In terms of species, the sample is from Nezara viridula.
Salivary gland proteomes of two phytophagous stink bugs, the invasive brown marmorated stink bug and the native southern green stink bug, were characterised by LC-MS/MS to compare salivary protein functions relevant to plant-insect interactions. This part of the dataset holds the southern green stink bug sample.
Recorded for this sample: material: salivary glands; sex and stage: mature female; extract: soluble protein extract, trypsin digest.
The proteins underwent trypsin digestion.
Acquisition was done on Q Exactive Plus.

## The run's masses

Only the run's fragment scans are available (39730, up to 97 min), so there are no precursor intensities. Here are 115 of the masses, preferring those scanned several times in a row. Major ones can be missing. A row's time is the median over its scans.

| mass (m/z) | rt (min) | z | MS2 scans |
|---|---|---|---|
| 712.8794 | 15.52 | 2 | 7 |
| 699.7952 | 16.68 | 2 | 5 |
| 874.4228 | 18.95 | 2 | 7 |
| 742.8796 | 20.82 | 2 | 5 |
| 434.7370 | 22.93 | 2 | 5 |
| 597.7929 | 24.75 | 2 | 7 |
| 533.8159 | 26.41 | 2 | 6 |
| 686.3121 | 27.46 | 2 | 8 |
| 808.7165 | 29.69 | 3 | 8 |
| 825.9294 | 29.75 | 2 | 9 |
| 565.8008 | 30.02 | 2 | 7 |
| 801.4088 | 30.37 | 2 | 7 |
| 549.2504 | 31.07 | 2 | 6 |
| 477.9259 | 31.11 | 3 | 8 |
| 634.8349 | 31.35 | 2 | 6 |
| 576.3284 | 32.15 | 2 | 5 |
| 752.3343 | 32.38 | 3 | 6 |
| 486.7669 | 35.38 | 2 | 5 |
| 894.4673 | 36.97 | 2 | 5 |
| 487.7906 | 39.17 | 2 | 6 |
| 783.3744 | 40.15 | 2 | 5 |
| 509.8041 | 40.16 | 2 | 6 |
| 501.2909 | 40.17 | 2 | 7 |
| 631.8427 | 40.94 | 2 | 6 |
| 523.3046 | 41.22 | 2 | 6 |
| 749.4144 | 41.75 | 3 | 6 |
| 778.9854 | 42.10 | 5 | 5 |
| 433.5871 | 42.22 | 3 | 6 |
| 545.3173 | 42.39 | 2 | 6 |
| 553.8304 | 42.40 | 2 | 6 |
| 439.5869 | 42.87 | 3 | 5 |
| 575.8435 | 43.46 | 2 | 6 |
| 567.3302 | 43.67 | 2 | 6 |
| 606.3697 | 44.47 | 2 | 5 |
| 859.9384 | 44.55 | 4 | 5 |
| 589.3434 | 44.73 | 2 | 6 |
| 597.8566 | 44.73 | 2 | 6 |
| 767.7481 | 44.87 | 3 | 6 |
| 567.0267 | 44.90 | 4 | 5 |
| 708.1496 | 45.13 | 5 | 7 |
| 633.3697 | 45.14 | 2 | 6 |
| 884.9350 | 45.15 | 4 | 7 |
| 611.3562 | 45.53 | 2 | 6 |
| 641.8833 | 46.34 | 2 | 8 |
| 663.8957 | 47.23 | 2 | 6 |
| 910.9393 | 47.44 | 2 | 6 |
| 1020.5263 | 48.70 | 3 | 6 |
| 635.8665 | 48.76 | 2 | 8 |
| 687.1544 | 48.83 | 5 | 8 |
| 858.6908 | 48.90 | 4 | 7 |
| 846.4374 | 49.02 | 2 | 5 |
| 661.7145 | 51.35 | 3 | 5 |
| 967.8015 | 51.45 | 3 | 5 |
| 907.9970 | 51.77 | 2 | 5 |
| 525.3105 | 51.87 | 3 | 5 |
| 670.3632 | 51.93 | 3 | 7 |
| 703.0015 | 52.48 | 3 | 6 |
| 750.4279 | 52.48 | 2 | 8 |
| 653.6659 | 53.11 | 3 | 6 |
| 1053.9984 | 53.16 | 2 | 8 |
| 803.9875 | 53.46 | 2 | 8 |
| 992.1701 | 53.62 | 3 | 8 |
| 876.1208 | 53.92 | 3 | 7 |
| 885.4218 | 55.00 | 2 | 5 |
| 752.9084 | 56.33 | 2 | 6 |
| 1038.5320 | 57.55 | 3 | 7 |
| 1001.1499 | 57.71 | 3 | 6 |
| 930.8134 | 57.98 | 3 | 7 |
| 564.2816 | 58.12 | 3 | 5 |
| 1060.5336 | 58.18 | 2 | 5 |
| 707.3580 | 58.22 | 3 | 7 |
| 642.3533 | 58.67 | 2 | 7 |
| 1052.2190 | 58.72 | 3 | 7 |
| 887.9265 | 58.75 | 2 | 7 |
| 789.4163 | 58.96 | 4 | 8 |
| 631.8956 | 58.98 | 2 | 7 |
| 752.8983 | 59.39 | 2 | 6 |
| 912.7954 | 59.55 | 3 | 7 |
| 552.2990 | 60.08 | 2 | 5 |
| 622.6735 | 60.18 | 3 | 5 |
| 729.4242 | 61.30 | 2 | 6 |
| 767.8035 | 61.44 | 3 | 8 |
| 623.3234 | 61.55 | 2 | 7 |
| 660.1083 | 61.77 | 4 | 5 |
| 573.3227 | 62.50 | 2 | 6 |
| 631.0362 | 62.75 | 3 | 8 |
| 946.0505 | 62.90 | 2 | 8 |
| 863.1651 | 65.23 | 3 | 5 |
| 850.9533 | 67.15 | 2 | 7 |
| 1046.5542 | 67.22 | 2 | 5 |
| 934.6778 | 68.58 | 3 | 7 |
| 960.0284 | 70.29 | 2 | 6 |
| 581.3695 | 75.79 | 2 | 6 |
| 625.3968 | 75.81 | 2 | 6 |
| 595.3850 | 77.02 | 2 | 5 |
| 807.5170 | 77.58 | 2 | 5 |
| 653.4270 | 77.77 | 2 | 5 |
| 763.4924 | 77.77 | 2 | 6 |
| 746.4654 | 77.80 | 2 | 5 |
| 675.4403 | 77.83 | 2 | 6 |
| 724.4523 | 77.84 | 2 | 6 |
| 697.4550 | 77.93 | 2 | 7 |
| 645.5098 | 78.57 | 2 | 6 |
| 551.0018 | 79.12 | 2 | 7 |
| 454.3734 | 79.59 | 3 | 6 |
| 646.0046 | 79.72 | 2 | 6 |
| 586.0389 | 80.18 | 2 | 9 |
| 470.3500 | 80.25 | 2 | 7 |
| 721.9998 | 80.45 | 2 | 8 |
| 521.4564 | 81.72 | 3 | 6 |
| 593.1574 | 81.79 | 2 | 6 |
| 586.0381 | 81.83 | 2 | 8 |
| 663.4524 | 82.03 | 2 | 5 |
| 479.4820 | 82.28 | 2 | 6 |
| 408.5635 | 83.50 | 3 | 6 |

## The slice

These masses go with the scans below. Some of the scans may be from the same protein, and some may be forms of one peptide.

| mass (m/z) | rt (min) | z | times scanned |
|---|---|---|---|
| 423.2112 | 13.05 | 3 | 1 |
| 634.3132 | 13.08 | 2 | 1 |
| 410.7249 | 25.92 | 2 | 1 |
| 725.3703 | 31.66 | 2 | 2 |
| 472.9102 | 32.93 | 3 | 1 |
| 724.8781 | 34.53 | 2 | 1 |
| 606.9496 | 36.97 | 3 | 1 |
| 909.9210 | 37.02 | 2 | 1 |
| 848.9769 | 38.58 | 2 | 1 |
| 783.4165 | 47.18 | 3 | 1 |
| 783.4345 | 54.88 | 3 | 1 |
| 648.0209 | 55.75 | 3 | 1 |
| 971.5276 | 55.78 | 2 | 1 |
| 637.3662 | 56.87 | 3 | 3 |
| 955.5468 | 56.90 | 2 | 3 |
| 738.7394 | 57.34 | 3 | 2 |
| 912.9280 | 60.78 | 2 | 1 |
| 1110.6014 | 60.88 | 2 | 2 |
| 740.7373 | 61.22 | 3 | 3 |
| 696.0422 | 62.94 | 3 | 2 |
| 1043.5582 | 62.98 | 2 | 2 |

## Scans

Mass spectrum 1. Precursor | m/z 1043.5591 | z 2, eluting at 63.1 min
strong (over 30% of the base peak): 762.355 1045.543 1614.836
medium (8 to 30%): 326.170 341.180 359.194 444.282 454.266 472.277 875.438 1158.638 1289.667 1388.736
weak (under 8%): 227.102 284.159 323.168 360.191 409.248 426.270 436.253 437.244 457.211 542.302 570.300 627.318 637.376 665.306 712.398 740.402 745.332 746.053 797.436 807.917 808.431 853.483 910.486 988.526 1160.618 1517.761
Fragment annotation: 227.102: int PE; 284.159: b3-18; 326.170: int PEV; 341.180: b4-18; 359.194: b4; 444.282: a5; 454.266: b5-18; 457.211: int PEVM; 472.277: b5; 627.318: int PEVMLG; 665.306: y7; 745.332: y8-17; 762.355: y8; 797.436: b8; 807.917: y16(2+); 875.438: y9; 988.526: y10; 1045.543: y11; 1158.638: y12; 1289.667: y13; 1388.736: y14; 1517.761: y15; 1614.836: y16
Plausible peptides:
1) TSLGLPEVMLGLLPGSGGTMR 0.99
Source protein: Trifunctional enzyme subunit alpha, mitochondrial (NEZAVI_LOCUS6048, A0A9P0H5L4)

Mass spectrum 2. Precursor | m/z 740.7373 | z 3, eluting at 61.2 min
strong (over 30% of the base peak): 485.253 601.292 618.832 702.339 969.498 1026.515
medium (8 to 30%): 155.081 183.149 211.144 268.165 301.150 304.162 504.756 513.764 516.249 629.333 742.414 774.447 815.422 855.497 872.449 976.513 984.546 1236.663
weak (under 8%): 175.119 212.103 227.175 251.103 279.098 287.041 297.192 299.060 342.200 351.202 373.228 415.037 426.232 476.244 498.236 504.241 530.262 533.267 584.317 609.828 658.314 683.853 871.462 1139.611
Fragment annotation: 155.081: int GP; 175.119: y1; 183.149: int PL-28; 211.144: int PL; 212.103: int GPG; 227.175: int LL; 268.165: int PLG; 301.150: y5(2+); 304.162: y2; 342.200: int DLL; 476.244: y9-18(2+); 485.253: y9(2+); 498.236: b5-18; 504.241: y4; 504.756: y10-18(2+); 513.764: y10(2+); 516.249: b5; 601.292: y5; 609.828: y12-18(2+); 618.832: y12(2+); 629.333: b6; 702.339: y6; 742.414: b7; 815.422: y7; 855.497: b8; 872.449: y8; 969.498: y9; 984.546: b9; 1026.515: y10; 1139.611: y11; 1236.663: y12
Plausible peptides:
1) LGMVDLLIEPLGPGLTPAEER 0.99
Source protein: Trifunctional enzyme subunit alpha, mitochondrial (NEZAVI_LOCUS6048, A0A9P0H5L4)

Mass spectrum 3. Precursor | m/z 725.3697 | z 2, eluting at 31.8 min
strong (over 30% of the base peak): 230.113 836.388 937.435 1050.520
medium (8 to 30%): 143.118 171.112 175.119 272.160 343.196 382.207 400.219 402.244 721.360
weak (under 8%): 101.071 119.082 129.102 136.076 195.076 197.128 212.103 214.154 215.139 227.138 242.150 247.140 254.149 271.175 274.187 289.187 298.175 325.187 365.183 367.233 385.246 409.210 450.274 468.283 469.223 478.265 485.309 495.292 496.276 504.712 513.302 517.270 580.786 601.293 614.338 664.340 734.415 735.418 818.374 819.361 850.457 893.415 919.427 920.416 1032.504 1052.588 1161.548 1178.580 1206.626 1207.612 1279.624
Fragment annotation: 101.071: imm Q; 143.118: a2; 171.112: b2; 175.119: y1; 197.128: int IT-18; 212.103: int TQ-18; 214.154: int QI-28; 215.139: int IT; 230.113: int TQ; 242.150: int QI; 254.149: b3-18; 272.160: b3; 274.187: y2; 325.187: int ITQ-18; 343.196: int ITQ; 382.207: b4-18; 400.219: b4; 402.244: y4; 469.223: y9(2+); 485.309: a5; 495.292: b5-18; 496.276: b5-17; 513.302: b5; 517.270: y5; 580.786: y11-18(2+); 664.340: y6; 721.360: y7; 818.374: y8-18; 819.361: y8-17; 836.388: y8; 919.427: y9-18; 920.416: y9-17; 937.435: y9; 1032.504: y10-18; 1050.520: y10; 1161.548: y11-17; 1178.580: y11; 1279.624: y12
Plausible peptides:
1) GITQITN(+0.98)GFDGAVR 0.99
Source protein: Trifunctional enzyme subunit alpha, mitochondrial (NEZAVI_LOCUS6048, A0A9P0H5L4)

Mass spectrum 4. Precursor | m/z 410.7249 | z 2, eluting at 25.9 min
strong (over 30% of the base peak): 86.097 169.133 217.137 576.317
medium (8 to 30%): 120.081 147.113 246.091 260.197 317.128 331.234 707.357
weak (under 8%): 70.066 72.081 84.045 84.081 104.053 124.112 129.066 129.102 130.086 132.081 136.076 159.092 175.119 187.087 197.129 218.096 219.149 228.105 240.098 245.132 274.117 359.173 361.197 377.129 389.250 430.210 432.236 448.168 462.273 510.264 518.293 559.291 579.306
Fragment annotation: 84.081: imm K-17; 86.097: imm L/I; 104.053: imm M; 129.102: y1-18; 130.086: y1-17; 147.113: y1; 217.137: a2; 218.096: int MN-28; 245.132: b2; 246.091: int MN; 260.197: y2; 317.128: int NMA; 331.234: y3; 359.173: b3; 377.129: int MNM; 430.210: int NMAL; 448.168: int MNMA; 462.273: y4; 559.291: y5-17; 576.317: y5; 707.357: y6
Plausible peptides:
1) LMNMALK 0.99
Source protein: Trifunctional enzyme subunit alpha, mitochondrial (NEZAVI_LOCUS6048, A0A9P0H5L4)

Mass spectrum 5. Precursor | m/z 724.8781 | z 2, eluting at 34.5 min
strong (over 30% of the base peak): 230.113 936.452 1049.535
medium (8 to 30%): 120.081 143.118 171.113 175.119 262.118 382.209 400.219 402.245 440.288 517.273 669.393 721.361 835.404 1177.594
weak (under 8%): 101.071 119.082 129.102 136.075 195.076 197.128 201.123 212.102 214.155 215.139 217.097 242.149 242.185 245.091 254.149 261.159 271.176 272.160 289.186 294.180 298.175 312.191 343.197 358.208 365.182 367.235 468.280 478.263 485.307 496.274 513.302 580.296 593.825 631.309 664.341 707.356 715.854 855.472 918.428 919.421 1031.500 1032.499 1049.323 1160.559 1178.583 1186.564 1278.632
Relative to scan 3, this peptide measures about 0.98 Da lighter. The peaks in common include that scan's b3, b4, b5, y1, y4, y5, y6 and y7. Shifted by that mass: that scan's y8 to 835.404, y9 to 936.452, y10 to 1049.535, y11 to 1177.594, y12 to 1278.632.
Fragment annotation: 101.071: imm Q; 120.081: imm F; 143.118: a2; 171.113: b2; 175.119: y1; 197.128: int IT-18; 212.102: int TQ-18; 214.155: int QI-28; 215.139: int IT; 230.113: int TQ; 242.149: int QI; 254.149: b3-18; 272.160: b3; 343.197: int ITQ; 382.209: b4-18; 400.219: b4; 402.245: y4; 485.307: a5; 496.274: b5-17; 513.302: b5; 517.273: y5; 580.296: y11-18(2+); 631.309: y12-17(2+); 664.341: y6; 721.361: y7; 835.404: y8; 919.421: y9-17; 936.452: y9; 1049.535: y10; 1160.559: y11-17; 1177.594: y11; 1278.632: y12
Plausible peptides:
1) GITQITNGFDGAVR 0.99
Source protein: Trifunctional enzyme subunit alpha, mitochondrial (NEZAVI_LOCUS6048, A0A9P0H5L4)

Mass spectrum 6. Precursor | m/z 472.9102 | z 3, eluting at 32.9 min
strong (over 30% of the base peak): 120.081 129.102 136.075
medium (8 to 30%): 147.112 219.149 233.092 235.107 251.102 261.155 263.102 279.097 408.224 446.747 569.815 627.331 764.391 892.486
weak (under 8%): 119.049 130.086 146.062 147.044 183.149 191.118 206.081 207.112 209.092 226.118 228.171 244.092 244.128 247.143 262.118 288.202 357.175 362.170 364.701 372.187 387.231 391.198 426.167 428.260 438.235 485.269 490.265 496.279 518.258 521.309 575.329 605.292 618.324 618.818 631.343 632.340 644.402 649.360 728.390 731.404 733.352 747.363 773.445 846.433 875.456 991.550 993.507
Fragment annotation: 120.081: imm F; 129.102: y1-18; 130.086: y1-17; 136.075: imm Y; 147.112: y1; 219.149: int FV-28; 228.171: int VK; 235.107: int DF-28; 244.092: int DQ; 244.128: y2-17; 247.143: int FV; 251.102: a2; 261.155: y2; 262.118: int FN; 263.102: int DF; 279.097: b2; 357.175: int DQI; 362.170: int DFV; 372.187: int KDQ; 391.198: y3-17; 408.224: y3; 426.167: b3; 438.235: y7-17(2+); 446.747: y7(2+); 485.269: int KDQI; 490.265: int DFVK; 496.279: y8(2+); 521.309: y4; 569.815: y9(2+); 618.324: y10-18(2+); 618.818: y10-17(2+); 627.331: y10(2+); 632.340: y5-17; 649.360: y5; 747.363: y6-17; 764.391: y6; 875.456: y7-17; 892.486: y7; 991.550: y8
Plausible peptides:
1) YDFVKDQIFNK 0.99
Source protein: Trifunctional enzyme subunit alpha, mitochondrial (NEZAVI_LOCUS6048, A0A9P0H5L4)

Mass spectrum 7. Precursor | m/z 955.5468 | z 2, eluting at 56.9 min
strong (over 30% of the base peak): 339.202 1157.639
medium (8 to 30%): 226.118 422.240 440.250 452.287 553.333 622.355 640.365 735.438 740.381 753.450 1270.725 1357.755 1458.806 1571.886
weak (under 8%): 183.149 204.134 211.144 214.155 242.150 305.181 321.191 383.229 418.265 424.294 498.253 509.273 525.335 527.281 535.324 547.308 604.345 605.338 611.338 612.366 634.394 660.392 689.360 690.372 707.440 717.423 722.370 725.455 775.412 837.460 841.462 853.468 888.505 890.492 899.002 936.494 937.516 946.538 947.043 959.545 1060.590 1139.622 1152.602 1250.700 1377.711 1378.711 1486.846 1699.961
Fragment annotation: 183.149: a2; 204.134: y2; 211.144: b2; 214.155: int QL-28; 226.118: int PQ; 242.150: int QL; 305.181: y3; 321.191: b3-18; 339.202: b3; 383.229: int IPTA; 418.265: y4; 424.294: a4; 440.250: int PQLT; 452.287: b4; 498.253: int PTALD; 527.281: int PQLTS; 535.324: b5-18; 547.308: y5; 553.333: b5; 611.338: int PTALDL; 622.355: b6-18; 640.365: b6; 660.392: y6; 725.455: a7; 735.438: b7-18; 753.450: b7; 775.412: y7; 888.505: y8; 890.492: y17-17(2+); 899.002: y17(2+); 946.538: p-18(2+); 947.043: p-18(2+) 13C; 959.545: y9; 1060.590: y10; 1139.622: y11-18; 1157.639: y11; 1250.700: b12; 1270.725: y12; 1357.755: y13; 1458.806: y14; 1571.886: y15; 1699.961: y16
Plausible peptides:
1) LPQLTSIPTALDLELTGK 0.99
Source protein: Trifunctional enzyme subunit alpha, mitochondrial (NEZAVI_LOCUS6048, A0A9P0H5L4)

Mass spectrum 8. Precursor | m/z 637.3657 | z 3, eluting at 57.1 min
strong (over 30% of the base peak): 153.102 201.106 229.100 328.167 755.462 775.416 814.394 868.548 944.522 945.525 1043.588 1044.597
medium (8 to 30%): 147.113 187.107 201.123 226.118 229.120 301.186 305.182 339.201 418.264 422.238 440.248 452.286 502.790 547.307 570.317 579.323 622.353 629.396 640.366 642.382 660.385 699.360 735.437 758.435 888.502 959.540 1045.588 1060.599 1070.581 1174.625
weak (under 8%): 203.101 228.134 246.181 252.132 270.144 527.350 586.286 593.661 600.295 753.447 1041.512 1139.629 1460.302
Same neutral mass as scan 7, at another charge and at about the same time. Recurring here: that scan's y3, y4, y5, y6, y7, y8, y9 and y10.
Fragment annotation: 147.113: y1; 187.107: y2-17; 201.123: y4-17(2+); 252.132: int PTA-18; 270.144: int PTA; 305.182: y3; 339.201: b3; 418.264: y4; 440.248: int PQLT; 452.286: b4; 547.307: y5; 570.317: y11-18(2+); 579.323: y11(2+); 622.353: b6-18; 640.366: b6; 642.382: y6-18; 660.385: y6; 735.437: b7-18; 753.447: b7; 775.416: y7; 888.502: y8; 959.540: y9; 1060.599: y10; 1139.629: y11-18
Plausible peptides:
1) LPQLTSIPTALDLELTGK 0.99
Source protein: Trifunctional enzyme subunit alpha, mitochondrial (NEZAVI_LOCUS6048, A0A9P0H5L4)
Likely interfering peptide: DVKNEIDVQLLDLLGPK, charge 3, m/z 637.03; its peaks: 301.186: y3; 527.350: y5; 586.286: b5; 755.462: y7; 814.394: b7; 868.548: y8; 1041.512: b9

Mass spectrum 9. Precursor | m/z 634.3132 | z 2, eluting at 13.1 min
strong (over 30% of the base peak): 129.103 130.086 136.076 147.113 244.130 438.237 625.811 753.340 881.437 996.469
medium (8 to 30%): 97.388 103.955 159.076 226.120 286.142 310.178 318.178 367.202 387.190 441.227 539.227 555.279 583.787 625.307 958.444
Fragment annotation: 129.103: y1-18; 130.086: y1-17; 136.076: imm Y; 147.113: y1; 159.076: b2; 244.130: int DK; 286.142: int GID; 310.178: y2; 367.202: y3; 387.190: b4; 438.237: y4; 441.227: y8(2+); 555.279: y10(2+); 583.787: y11(2+); 625.307: p-18(2+); 753.340: y7; 881.437: y8; 958.444: b10; 996.469: y9
Plausible peptides:
1) TGIDKGEEAGYK 0.99
Source protein: Trifunctional enzyme subunit alpha, mitochondrial (NEZAVI_LOCUS6048, A0A9P0H5L4)

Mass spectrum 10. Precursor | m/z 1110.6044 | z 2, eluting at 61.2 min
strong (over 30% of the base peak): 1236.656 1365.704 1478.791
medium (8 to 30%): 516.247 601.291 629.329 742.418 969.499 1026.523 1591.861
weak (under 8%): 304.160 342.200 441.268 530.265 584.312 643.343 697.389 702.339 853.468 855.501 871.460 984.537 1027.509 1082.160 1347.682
The same neutral mass as scan 2, in a different charge state and at about the same time. Recurring here: that scan's b8, b9, y2, y5, y6, y9, y10 and y12.
Fragment annotation: 304.160: y2; 342.200: int DLL; 441.268: int VDLL; 516.247: b5; 601.291: y5; 629.329: b6; 702.339: y6; 742.418: b7; 855.501: b8; 969.499: y9; 984.537: b9; 1026.523: y10; 1236.656: y12; 1347.682: y13-18; 1365.704: y13; 1478.791: y14; 1591.861: y15
Plausible peptides:
1) LGMVDLLIEPLGPGLTPAEER 0.99
Source protein: Trifunctional enzyme subunit alpha, mitochondrial (NEZAVI_LOCUS6048, A0A9P0H5L4)

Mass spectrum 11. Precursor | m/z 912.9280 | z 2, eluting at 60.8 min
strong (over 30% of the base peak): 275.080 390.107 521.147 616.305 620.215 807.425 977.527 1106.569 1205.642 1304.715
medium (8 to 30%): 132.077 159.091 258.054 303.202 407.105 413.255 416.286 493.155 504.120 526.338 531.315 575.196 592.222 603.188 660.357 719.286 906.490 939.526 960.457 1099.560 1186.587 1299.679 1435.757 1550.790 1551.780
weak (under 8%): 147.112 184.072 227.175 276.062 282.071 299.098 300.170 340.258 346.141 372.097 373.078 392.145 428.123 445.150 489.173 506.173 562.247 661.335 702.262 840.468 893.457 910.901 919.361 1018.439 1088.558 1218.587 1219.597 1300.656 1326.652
Fragment annotation: 147.112: y1; 258.054: b2-17; 275.080: b2; 303.202: y3; 346.141: int DMV; 372.097: b3-18; 373.078: b3-17; 390.107: b3; 392.145: int FED; 407.105: int C(+57.02)DM; 416.286: y4; 493.155: a4; 504.120: b4-17; 506.173: int C(+57.02)DMV; 521.147: b4; 531.315: y5; 592.222: a5; 603.188: b5-17; 620.215: b5; 660.357: y6; 702.262: b6-17; 719.286: b6; 807.425: y7; 906.490: y8; 919.361: b8; 977.527: y9; 1018.439: b9; 1088.558: y10-18; 1106.569: y10; 1205.642: y11; 1304.715: y12; 1435.757: y13; 1550.790: y14
Plausible peptides:
1) NC(+57.02)DMVVEAVFEDLGVK 0.99
Source protein: Trifunctional enzyme subunit alpha, mitochondrial (NEZAVI_LOCUS6048, A0A9P0H5L4)
Likely interfering peptide: LLWLLSC(+57.02)PLIPENTR, charge 2, m/z 913.00; its peaks: 227.175: b2; 413.255: b3; 526.338: b4; 616.305: y5; 939.526: y8; 1099.560: y9; 1186.587: y10; 1299.679: y11

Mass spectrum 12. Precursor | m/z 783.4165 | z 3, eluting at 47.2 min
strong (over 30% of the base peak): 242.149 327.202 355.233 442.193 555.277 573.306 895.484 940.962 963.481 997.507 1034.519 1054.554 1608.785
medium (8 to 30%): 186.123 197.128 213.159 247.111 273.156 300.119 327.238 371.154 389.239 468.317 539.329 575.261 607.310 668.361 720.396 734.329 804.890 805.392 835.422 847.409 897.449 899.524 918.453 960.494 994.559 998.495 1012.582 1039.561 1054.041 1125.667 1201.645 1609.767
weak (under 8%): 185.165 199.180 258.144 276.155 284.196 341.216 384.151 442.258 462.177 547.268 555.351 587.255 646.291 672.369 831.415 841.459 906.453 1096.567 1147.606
Fragment annotation: 185.165: int VL-28; 186.123: int GK; 213.159: int VL; 242.149: b3; 258.144: y2-18; 273.156: int SGK; 276.155: y2; 284.196: int AVL; 327.238: a4; 355.233: b4; 389.239: y3; 462.177: int PGC(+57.02)F; 468.317: b5; 555.351: b6; 575.261: int PGC(+57.02)FI; 607.310: y5; 720.396: y6; 804.890: y15(2+); 805.392: y15(2+) 13C; 835.422: y7; 897.449: y17(2+); 906.453: y8; 940.962: y18(2+); 963.481: y9; 997.507: y19(2+); 1034.519: y10; 1054.041: y20(2+); 1147.606: y11; 1201.645: b12; 1608.785: y15
Plausible peptides:
1) AAVLISGKPGC(+57.02)FIAGADISMLEK 0.99
Source protein: Trifunctional enzyme subunit alpha, mitochondrial (NEZAVI_LOCUS6048, A0A9P0H5L4)

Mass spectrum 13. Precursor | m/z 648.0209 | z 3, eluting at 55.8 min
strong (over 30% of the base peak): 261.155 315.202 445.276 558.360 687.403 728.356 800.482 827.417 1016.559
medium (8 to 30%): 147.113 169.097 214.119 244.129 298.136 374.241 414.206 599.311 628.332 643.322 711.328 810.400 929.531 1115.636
Fragment annotation: 147.113: y1; 214.119: b2; 244.129: y2-17; 261.155: y2; 374.241: y3; 445.276: y4; 558.360: y5; 599.311: b6; 687.403: y6; 711.328: b7-17; 728.356: b7; 800.482: y7; 810.400: b8-17; 827.417: b8; 929.531: y8; 1016.559: y9; 1115.636: y10
Plausible peptides:
1) VNSLNAEVVSELELAINK 0.99
Source protein: Trifunctional enzyme subunit alpha, mitochondrial (NEZAVI_LOCUS6048, A0A9P0H5L4)

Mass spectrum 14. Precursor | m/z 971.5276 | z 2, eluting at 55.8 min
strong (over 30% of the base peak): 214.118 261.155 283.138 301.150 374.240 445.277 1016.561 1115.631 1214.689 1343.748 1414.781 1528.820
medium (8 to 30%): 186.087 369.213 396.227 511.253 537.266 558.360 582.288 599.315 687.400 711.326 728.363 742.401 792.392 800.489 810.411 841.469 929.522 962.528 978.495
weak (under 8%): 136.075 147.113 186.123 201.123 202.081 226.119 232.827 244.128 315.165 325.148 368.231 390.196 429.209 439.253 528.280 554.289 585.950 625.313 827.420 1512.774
Same neutral mass as scan 13, at another charge and at about the same time. Shared peaks include scan 13's y3, y4, y5, y6, y7, y8, y9 and y10.
Fragment annotation: 147.113: y1; 186.087: int NA; 186.123: a2; 201.123: int SL; 202.081: int NS; 214.118: b2; 244.128: y2-17; 261.155: y2; 283.138: b3-18; 301.150: b3; 315.165: int NSL; 374.240: y3; 396.227: b4-18; 429.209: int NSLN; 445.277: y4; 511.253: b5-17; 528.280: b5; 558.360: y5; 582.288: b6-17; 599.315: b6; 687.400: y6; 711.326: b7-17; 728.363: b7; 800.489: y7; 810.411: b8-17; 827.420: b8; 929.522: y8; 962.528: p-18(2+); 1016.561: y9; 1115.631: y10; 1214.689: y11; 1343.748: y12; 1414.781: y13; 1528.820: y14
Plausible peptides:
1) VNSLNAEVVSELELAINK 0.99
Source protein: Trifunctional enzyme subunit alpha, mitochondrial (NEZAVI_LOCUS6048, A0A9P0H5L4)

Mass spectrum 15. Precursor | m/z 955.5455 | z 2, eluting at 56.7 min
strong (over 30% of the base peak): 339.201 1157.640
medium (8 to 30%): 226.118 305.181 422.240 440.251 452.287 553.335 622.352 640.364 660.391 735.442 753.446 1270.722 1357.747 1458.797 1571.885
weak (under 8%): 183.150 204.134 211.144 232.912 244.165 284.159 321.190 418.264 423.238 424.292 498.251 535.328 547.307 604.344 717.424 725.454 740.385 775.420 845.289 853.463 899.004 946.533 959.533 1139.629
The same neutral mass as scan 8, at another charge and at about the same time. Recurring here: that scan's b6, b7, y3, y4, y5, y6, y7 and y9.
Fragment annotation: 183.150: a2; 204.134: y2; 211.144: b2; 226.118: int PQ; 305.181: y3; 321.190: b3-18; 339.201: b3; 418.264: y4; 424.292: a4; 440.251: int PQLT; 452.287: b4; 498.251: int PTALD; 547.307: y5; 553.335: b5; 622.352: b6-18; 640.364: b6; 660.391: y6; 725.454: a7; 735.442: b7-18; 753.446: b7; 775.420: y7; 899.004: y17(2+); 946.533: p-18(2+); 959.533: y9; 1139.629: y11-18; 1157.640: y11; 1270.722: y12; 1357.747: y13; 1458.797: y14; 1571.885: y15
Plausible peptides:
1) LPQLTSIPTALDLELTGK 0.99
Source protein: Trifunctional enzyme subunit alpha, mitochondrial (NEZAVI_LOCUS6048, A0A9P0H5L4)

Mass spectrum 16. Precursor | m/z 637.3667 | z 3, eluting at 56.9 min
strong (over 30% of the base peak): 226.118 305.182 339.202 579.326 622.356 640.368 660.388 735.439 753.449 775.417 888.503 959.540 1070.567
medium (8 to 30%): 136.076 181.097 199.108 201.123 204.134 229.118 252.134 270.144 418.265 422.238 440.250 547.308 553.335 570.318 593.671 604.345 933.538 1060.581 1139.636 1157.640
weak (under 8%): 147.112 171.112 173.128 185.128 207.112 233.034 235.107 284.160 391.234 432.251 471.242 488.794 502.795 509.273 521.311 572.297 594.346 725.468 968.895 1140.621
Same neutral mass as scan 7, at another charge and at about the same time. Shared peaks include that scan's y4, y5, y6, y7, y8, y9, y10 and y11.
Fragment annotation: 147.112: y1; 171.112: int PT-28; 181.097: int PT-18; 185.128: int AL; 199.108: int PT; 201.123: y4-17(2+); 204.134: y2; 226.118: int PQ; 229.118: int LD; 252.134: int PTA-18; 270.144: int PTA; 305.182: y3; 339.202: b3; 418.265: y4; 440.250: int PQLT; 471.242: int LDLE; 547.308: y5; 553.335: b5; 570.318: y11-18(2+); 579.326: y11(2+); 622.356: b6-18; 640.368: b6; 660.388: y6; 735.439: b7-18; 753.449: b7; 775.417: y7; 888.503: y8; 933.538: b9-18; 959.540: y9; 1060.581: y10; 1139.636: y11-18; 1140.621: y11-17; 1157.640: y11
Plausible peptides:
1) LPQLTSIPTALDLELTGK 0.95
Source protein: Trifunctional enzyme subunit alpha, mitochondrial (NEZAVI_LOCUS6048, A0A9P0H5L4)

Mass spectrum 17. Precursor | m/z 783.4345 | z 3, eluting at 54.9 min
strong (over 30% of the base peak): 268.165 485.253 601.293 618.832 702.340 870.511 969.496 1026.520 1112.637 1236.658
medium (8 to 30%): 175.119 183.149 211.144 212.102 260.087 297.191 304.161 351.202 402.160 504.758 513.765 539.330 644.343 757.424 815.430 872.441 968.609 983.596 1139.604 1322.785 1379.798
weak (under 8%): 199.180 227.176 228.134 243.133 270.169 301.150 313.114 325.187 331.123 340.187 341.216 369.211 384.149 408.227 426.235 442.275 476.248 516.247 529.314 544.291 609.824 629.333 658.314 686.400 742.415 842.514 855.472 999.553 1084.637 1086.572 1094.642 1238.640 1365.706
Compared with scan 10, the neutral mass is about 128.09 Da heavier. Recurring here: scan 10's y2, y5, y6, y9, y10, y12 and y13. Shifted by that mass: that scan's b5 to 644.343 (b6 here), b6 to 757.424 (b7 here), b7 to 870.511 (b8 here), b8 to 983.596 (b9 here), b9 to 1112.637 (b10 here).
Fragment annotation: 175.119: y1; 183.149: int PL-28; 199.180: int LL-28; 211.144: int PL; 212.102: int GPG; 227.176: int LL; 243.133: int IE; 268.165: int PLG; 301.150: y5(2+); 304.161: y2; 325.187: int LGPG; 340.187: int IEP; 369.211: int PGLT; 476.248: y9-18(2+); 485.253: y9(2+); 504.758: y10-18(2+); 513.765: y10(2+); 529.314: b5; 601.293: y5; 609.824: y12-18(2+); 618.832: y12(2+); 644.343: b6; 702.340: y6; 757.424: b7; 815.430: y7; 842.514: a8; 870.511: b8; 872.441: y8; 969.496: y9; 983.596: b9; 1026.520: y10; 1084.637: a10; 1112.637: b10; 1139.604: y11; 1236.658: y12; 1322.785: b12; 1365.706: y13; 1379.798: b13
Plausible peptides:
1) KLGMVDLLIEPLGPGLTPAEER 0.99
Source protein: Trifunctional enzyme subunit alpha, mitochondrial (NEZAVI_LOCUS6048, A0A9P0H5L4)

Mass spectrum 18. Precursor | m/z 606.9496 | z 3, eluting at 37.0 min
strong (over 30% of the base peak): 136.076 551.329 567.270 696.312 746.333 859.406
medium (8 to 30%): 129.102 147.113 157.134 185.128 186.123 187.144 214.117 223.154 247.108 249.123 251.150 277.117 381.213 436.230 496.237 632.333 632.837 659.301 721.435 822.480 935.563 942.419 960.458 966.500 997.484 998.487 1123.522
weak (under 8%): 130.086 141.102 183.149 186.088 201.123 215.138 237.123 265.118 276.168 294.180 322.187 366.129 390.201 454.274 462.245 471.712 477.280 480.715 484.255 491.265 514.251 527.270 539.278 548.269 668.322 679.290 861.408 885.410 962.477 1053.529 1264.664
Fragment annotation: 129.102: y1-18; 130.086: y1-17; 136.076: imm Y; 147.113: y1; 157.134: int LA-28; 185.128: int LA; 186.088: int AN; 187.144: int TL-28; 201.123: int LS; 215.138: int TL; 223.154: a2; 237.123: int YT-28; 247.108: int YT-18; 251.150: b2; 265.118: int YT; 276.168: y2-18; 294.180: y2; 322.187: b3; 366.129: int SYD; 381.213: y3; 436.230: b4; 471.712: b8-18(2+); 480.715: b8(2+); 496.237: y4; 539.278: a5; 567.270: b5; 659.301: y5; 679.290: b6-17; 696.312: b6; 746.333: y6; 942.419: b8-18; 960.458: y8; 1123.522: y9
Plausible peptides:
1) HLANMEYTLSYDSFK 0.99
Source protein: Trifunctional enzyme subunit alpha, mitochondrial (NEZAVI_LOCUS6048, A0A9P0H5L4)

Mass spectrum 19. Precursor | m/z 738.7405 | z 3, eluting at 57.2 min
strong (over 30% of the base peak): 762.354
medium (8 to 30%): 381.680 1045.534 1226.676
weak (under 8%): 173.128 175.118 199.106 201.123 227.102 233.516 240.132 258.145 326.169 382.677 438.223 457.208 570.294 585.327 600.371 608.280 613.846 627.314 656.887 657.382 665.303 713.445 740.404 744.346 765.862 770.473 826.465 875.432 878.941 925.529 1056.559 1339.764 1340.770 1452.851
Relative to scan 1, the neutral mass is about 128.10 Da heavier. Shared peaks include scan 1's y7, y8, y9 and y11. Shifted by that mass: that scan's b5 to 600.371 (b6 here), b8 to 925.529 (b9 here).
Fragment annotation: 173.128: int SL-28; 175.118: y1; 199.106: int PE-28; 201.123: int SL; 227.102: int PE; 240.132: int SLG-18; 258.145: int SLG; 326.169: int PEV; 381.680: y8(2+); 438.223: y9(2+); 457.208: int PEVM; 570.294: int PEVML; 585.327: b11(2+); 600.371: b6; 608.280: y6; 613.846: b12(2+); 627.314: int PEVMLG; 665.303: y7; 744.346: y8-18; 762.354: y8; 826.465: b8; 875.432: y9; 925.529: b9; 1045.534: y11; 1056.559: b10; 1226.676: b12; 1339.764: b13; 1340.770: b13 13C; 1452.851: b14
Plausible peptides:
1) KTSLGLPEVMLGLLPGSGGTMR 0.99
Source protein: Trifunctional enzyme subunit alpha, mitochondrial (NEZAVI_LOCUS6048, A0A9P0H5L4)

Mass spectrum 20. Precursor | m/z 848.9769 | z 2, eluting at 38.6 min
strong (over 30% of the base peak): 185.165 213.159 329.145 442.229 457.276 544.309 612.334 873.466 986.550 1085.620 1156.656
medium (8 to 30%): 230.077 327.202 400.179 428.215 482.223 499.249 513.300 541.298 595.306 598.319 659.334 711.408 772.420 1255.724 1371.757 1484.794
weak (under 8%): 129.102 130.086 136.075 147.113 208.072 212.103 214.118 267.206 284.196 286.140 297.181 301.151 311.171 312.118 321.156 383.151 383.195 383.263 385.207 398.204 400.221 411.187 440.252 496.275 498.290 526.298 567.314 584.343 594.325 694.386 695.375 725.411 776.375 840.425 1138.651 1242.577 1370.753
Fragment annotation: 129.102: y1-18; 130.086: y1-17; 147.113: y1; 185.165: a2; 212.103: int PN; 213.159: b2; 214.118: int VN; 230.077: int ND; 284.196: int AVI; 286.140: int DVA; 311.171: int PNV; 327.202: b3; 329.145: int VND; 383.263: int VAVI; 385.207: int DVAV; 398.204: int SPNV; 400.179: int NDVA; 428.215: int VNDV; 440.252: y4-17; 442.229: b4; 457.276: y4; 513.300: a5; 526.298: y5-18; 541.298: b5; 544.309: y5; 584.343: a6; 594.325: b6-18; 595.306: b6-17; 612.334: b6; 659.334: y6; 711.408: b7; 772.420: y7; 873.466: y8; 986.550: y9; 1085.620: y10; 1138.651: y11-18; 1156.656: y11; 1255.724: y12; 1370.753: y13; 1371.757: y13 13C; 1484.794: y14
Plausible peptides:
1) IVNDVAVITLDSPNVK 0.99
Source protein: Trifunctional enzyme subunit alpha, mitochondrial (NEZAVI_LOCUS6048, A0A9P0H5L4)

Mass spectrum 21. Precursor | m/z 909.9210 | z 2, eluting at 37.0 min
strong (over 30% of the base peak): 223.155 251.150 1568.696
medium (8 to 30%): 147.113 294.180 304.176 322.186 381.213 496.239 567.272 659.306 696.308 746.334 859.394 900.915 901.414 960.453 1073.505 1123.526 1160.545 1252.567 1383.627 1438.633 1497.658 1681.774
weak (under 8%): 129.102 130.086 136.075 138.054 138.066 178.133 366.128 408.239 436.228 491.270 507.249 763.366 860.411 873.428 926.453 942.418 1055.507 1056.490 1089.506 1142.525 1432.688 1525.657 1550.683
Same neutral mass as scan 18, in a different charge state and at about the same time. Recurring here: scan 18's y1, y2, y3, y4, y5, y6, y8 and y9.
Fragment annotation: 129.102: y1-18; 130.086: y1-17; 136.075: imm Y; 147.113: y1; 223.155: a2; 251.150: b2; 294.180: y2; 304.176: b3-18; 322.186: b3; 366.128: int SYD; 381.213: y3; 436.228: b4; 496.239: y4; 567.272: b5; 659.306: y5; 696.308: b6; 746.334: y6; 900.915: p-18(2+); 901.414: p-17(2+); 942.418: b8-18; 960.453: y8; 1055.507: b9-18; 1056.490: b9-17; 1073.505: b9; 1123.526: y9; 1142.525: b10-18; 1160.545: b10; 1252.567: y10; 1383.627: y11; 1438.633: b12; 1497.658: y12; 1525.657: b13; 1550.683: y13-18; 1568.696: y13; 1681.774: y14
Plausible peptides:
1) HLANMEYTLSYDSFK 0.99
Source protein: Trifunctional enzyme subunit alpha, mitochondrial (NEZAVI_LOCUS6048, A0A9P0H5L4)

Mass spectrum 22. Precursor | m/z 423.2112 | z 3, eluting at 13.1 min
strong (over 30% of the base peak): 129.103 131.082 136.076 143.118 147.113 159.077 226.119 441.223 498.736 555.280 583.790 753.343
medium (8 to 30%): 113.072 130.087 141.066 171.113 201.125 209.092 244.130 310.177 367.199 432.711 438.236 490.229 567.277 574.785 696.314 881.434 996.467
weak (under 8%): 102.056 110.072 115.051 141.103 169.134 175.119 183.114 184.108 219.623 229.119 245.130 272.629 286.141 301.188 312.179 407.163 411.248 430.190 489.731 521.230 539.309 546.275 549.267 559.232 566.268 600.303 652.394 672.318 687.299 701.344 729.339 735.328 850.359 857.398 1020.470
The same neutral mass as scan 9, at another charge and at about the same time. The peaks in common include that scan's y3, y4, y7, y8, y8(2+), y9, y10(2+) and y11(2+).
Fragment annotation: 102.056: imm E; 129.103: y1-18; 130.087: y1-17; 131.082: a2; 136.076: imm Y; 141.066: b2-18; 143.118: int GI-28; 147.113: y1; 159.077: b2; 171.113: int GI; 201.125: int ID-28; 219.623: y4(2+); 229.119: int ID; 244.130: int DK; 286.141: int GID; 310.177: y2; 367.199: y3; 432.711: y8-17(2+); 438.236: y4; 441.223: y8(2+); 489.731: y9-18(2+); 490.229: y9-18(2+) 13C; 498.736: y9(2+); 546.275: y10-18(2+); 549.267: y5-18; 555.280: y10(2+); 567.277: y5; 574.785: y11-18(2+); 583.790: y11(2+); 701.344: b7; 735.328: y7-18; 753.343: y7; 881.434: y8; 996.467: y9
Plausible peptides:
1) TGIDKGEEAGYK 0.99
Source protein: Trifunctional enzyme subunit alpha, mitochondrial (NEZAVI_LOCUS6048, A0A9P0H5L4)

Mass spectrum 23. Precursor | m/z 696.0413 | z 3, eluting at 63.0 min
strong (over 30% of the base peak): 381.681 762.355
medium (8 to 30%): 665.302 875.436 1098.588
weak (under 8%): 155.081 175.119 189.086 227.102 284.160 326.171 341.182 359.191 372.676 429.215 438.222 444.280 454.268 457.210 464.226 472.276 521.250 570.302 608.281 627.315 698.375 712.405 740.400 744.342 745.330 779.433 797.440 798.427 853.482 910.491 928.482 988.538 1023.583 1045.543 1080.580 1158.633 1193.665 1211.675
The same neutral mass as scan 1, in a different charge state and at about the same time. Shared peaks include that scan's b4, b5, b8, y7, y8, y9, y11 and y12.
Fragment annotation: 155.081: int PG; 175.119: y1; 189.086: b2; 227.102: int PE; 284.160: b3-18; 326.171: int PEV; 341.182: b4-18; 359.191: b4; 372.676: y8-18(2+); 381.681: y8(2+); 429.215: y9-18(2+); 438.222: y9(2+); 444.280: a5; 454.268: b5-18; 457.210: int PEVM; 464.226: y4; 472.276: b5; 521.250: y5; 608.281: y6; 627.315: int PEVMLG; 665.302: y7; 698.375: b7; 744.342: y8-18; 745.330: y8-17; 762.355: y8; 779.433: b8-18; 797.440: b8; 875.436: y9; 928.482: b9; 1045.543: y11; 1080.580: b11-18; 1098.588: b11; 1158.633: y12; 1193.665: b12-18; 1211.675: b12
Plausible peptides:
1) TSLGLPEVMLGLLPGSGGTMR 0.99
Source protein: Trifunctional enzyme subunit alpha, mitochondrial (NEZAVI_LOCUS6048, A0A9P0H5L4)

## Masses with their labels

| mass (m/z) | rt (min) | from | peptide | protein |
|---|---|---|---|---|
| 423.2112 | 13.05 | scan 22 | TGIDKGEEAGYK | Trifunctional enzyme subunit alpha, mitochondrial (A0A9P0H5L4) |
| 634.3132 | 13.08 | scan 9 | TGIDKGEEAGYK | Trifunctional enzyme subunit alpha, mitochondrial (A0A9P0H5L4) |
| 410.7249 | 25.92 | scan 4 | LMNMALK | Trifunctional enzyme subunit alpha, mitochondrial (A0A9P0H5L4) |
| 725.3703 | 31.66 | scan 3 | GITQITN(+0.98)GFDGAVR | Trifunctional enzyme subunit alpha, mitochondrial (A0A9P0H5L4) |
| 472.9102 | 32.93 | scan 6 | YDFVKDQIFNK | Trifunctional enzyme subunit alpha, mitochondrial (A0A9P0H5L4) |
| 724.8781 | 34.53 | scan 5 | GITQITNGFDGAVR | Trifunctional enzyme subunit alpha, mitochondrial (A0A9P0H5L4) |
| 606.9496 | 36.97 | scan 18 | HLANMEYTLSYDSFK | Trifunctional enzyme subunit alpha, mitochondrial (A0A9P0H5L4) |
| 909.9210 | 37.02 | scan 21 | HLANMEYTLSYDSFK | Trifunctional enzyme subunit alpha, mitochondrial (A0A9P0H5L4) |
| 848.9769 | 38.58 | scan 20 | IVNDVAVITLDSPNVK | Trifunctional enzyme subunit alpha, mitochondrial (A0A9P0H5L4) |
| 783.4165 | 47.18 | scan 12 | AAVLISGKPGC(+57.02)FIAGADISMLEK | Trifunctional enzyme subunit alpha, mitochondrial (A0A9P0H5L4) |
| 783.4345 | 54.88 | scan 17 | KLGMVDLLIEPLGPGLTPAEER | Trifunctional enzyme subunit alpha, mitochondrial (A0A9P0H5L4) |
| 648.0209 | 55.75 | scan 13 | VNSLNAEVVSELELAINK | Trifunctional enzyme subunit alpha, mitochondrial (A0A9P0H5L4) |
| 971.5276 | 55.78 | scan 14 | VNSLNAEVVSELELAINK | Trifunctional enzyme subunit alpha, mitochondrial (A0A9P0H5L4) |
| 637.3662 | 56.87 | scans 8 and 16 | LPQLTSIPTALDLELTGK | Trifunctional enzyme subunit alpha, mitochondrial (A0A9P0H5L4) |
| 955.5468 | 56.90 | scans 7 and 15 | LPQLTSIPTALDLELTGK | Trifunctional enzyme subunit alpha, mitochondrial (A0A9P0H5L4) |
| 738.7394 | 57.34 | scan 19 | KTSLGLPEVMLGLLPGSGGTMR | Trifunctional enzyme subunit alpha, mitochondrial (A0A9P0H5L4) |
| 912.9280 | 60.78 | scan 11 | NC(+57.02)DMVVEAVFEDLGVK | Trifunctional enzyme subunit alpha, mitochondrial (A0A9P0H5L4) |
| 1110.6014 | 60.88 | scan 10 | LGMVDLLIEPLGPGLTPAEER | Trifunctional enzyme subunit alpha, mitochondrial (A0A9P0H5L4) |
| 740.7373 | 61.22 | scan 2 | LGMVDLLIEPLGPGLTPAEER | Trifunctional enzyme subunit alpha, mitochondrial (A0A9P0H5L4) |
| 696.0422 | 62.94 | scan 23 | TSLGLPEVMLGLLPGSGGTMR | Trifunctional enzyme subunit alpha, mitochondrial (A0A9P0H5L4) |
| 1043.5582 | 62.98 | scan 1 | TSLGLPEVMLGLLPGSGGTMR | Trifunctional enzyme subunit alpha, mitochondrial (A0A9P0H5L4) |

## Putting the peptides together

- Scans 1, 2, 3, 4, 5, 6, 7, 8, 9, 10, 11, 12, 13, 14, 15, 16, 17, 18, 19, 20, 21, 22 and 23: 14 peptides of Trifunctional enzyme subunit alpha, mitochondrial (NEZAVI_LOCUS6048, A0A9P0H5L4). These scans cover residues 43-76, 85-107, 164-203, 212-233, 267-284, 309-320, 399-412 and 424-454 of its 760 residues.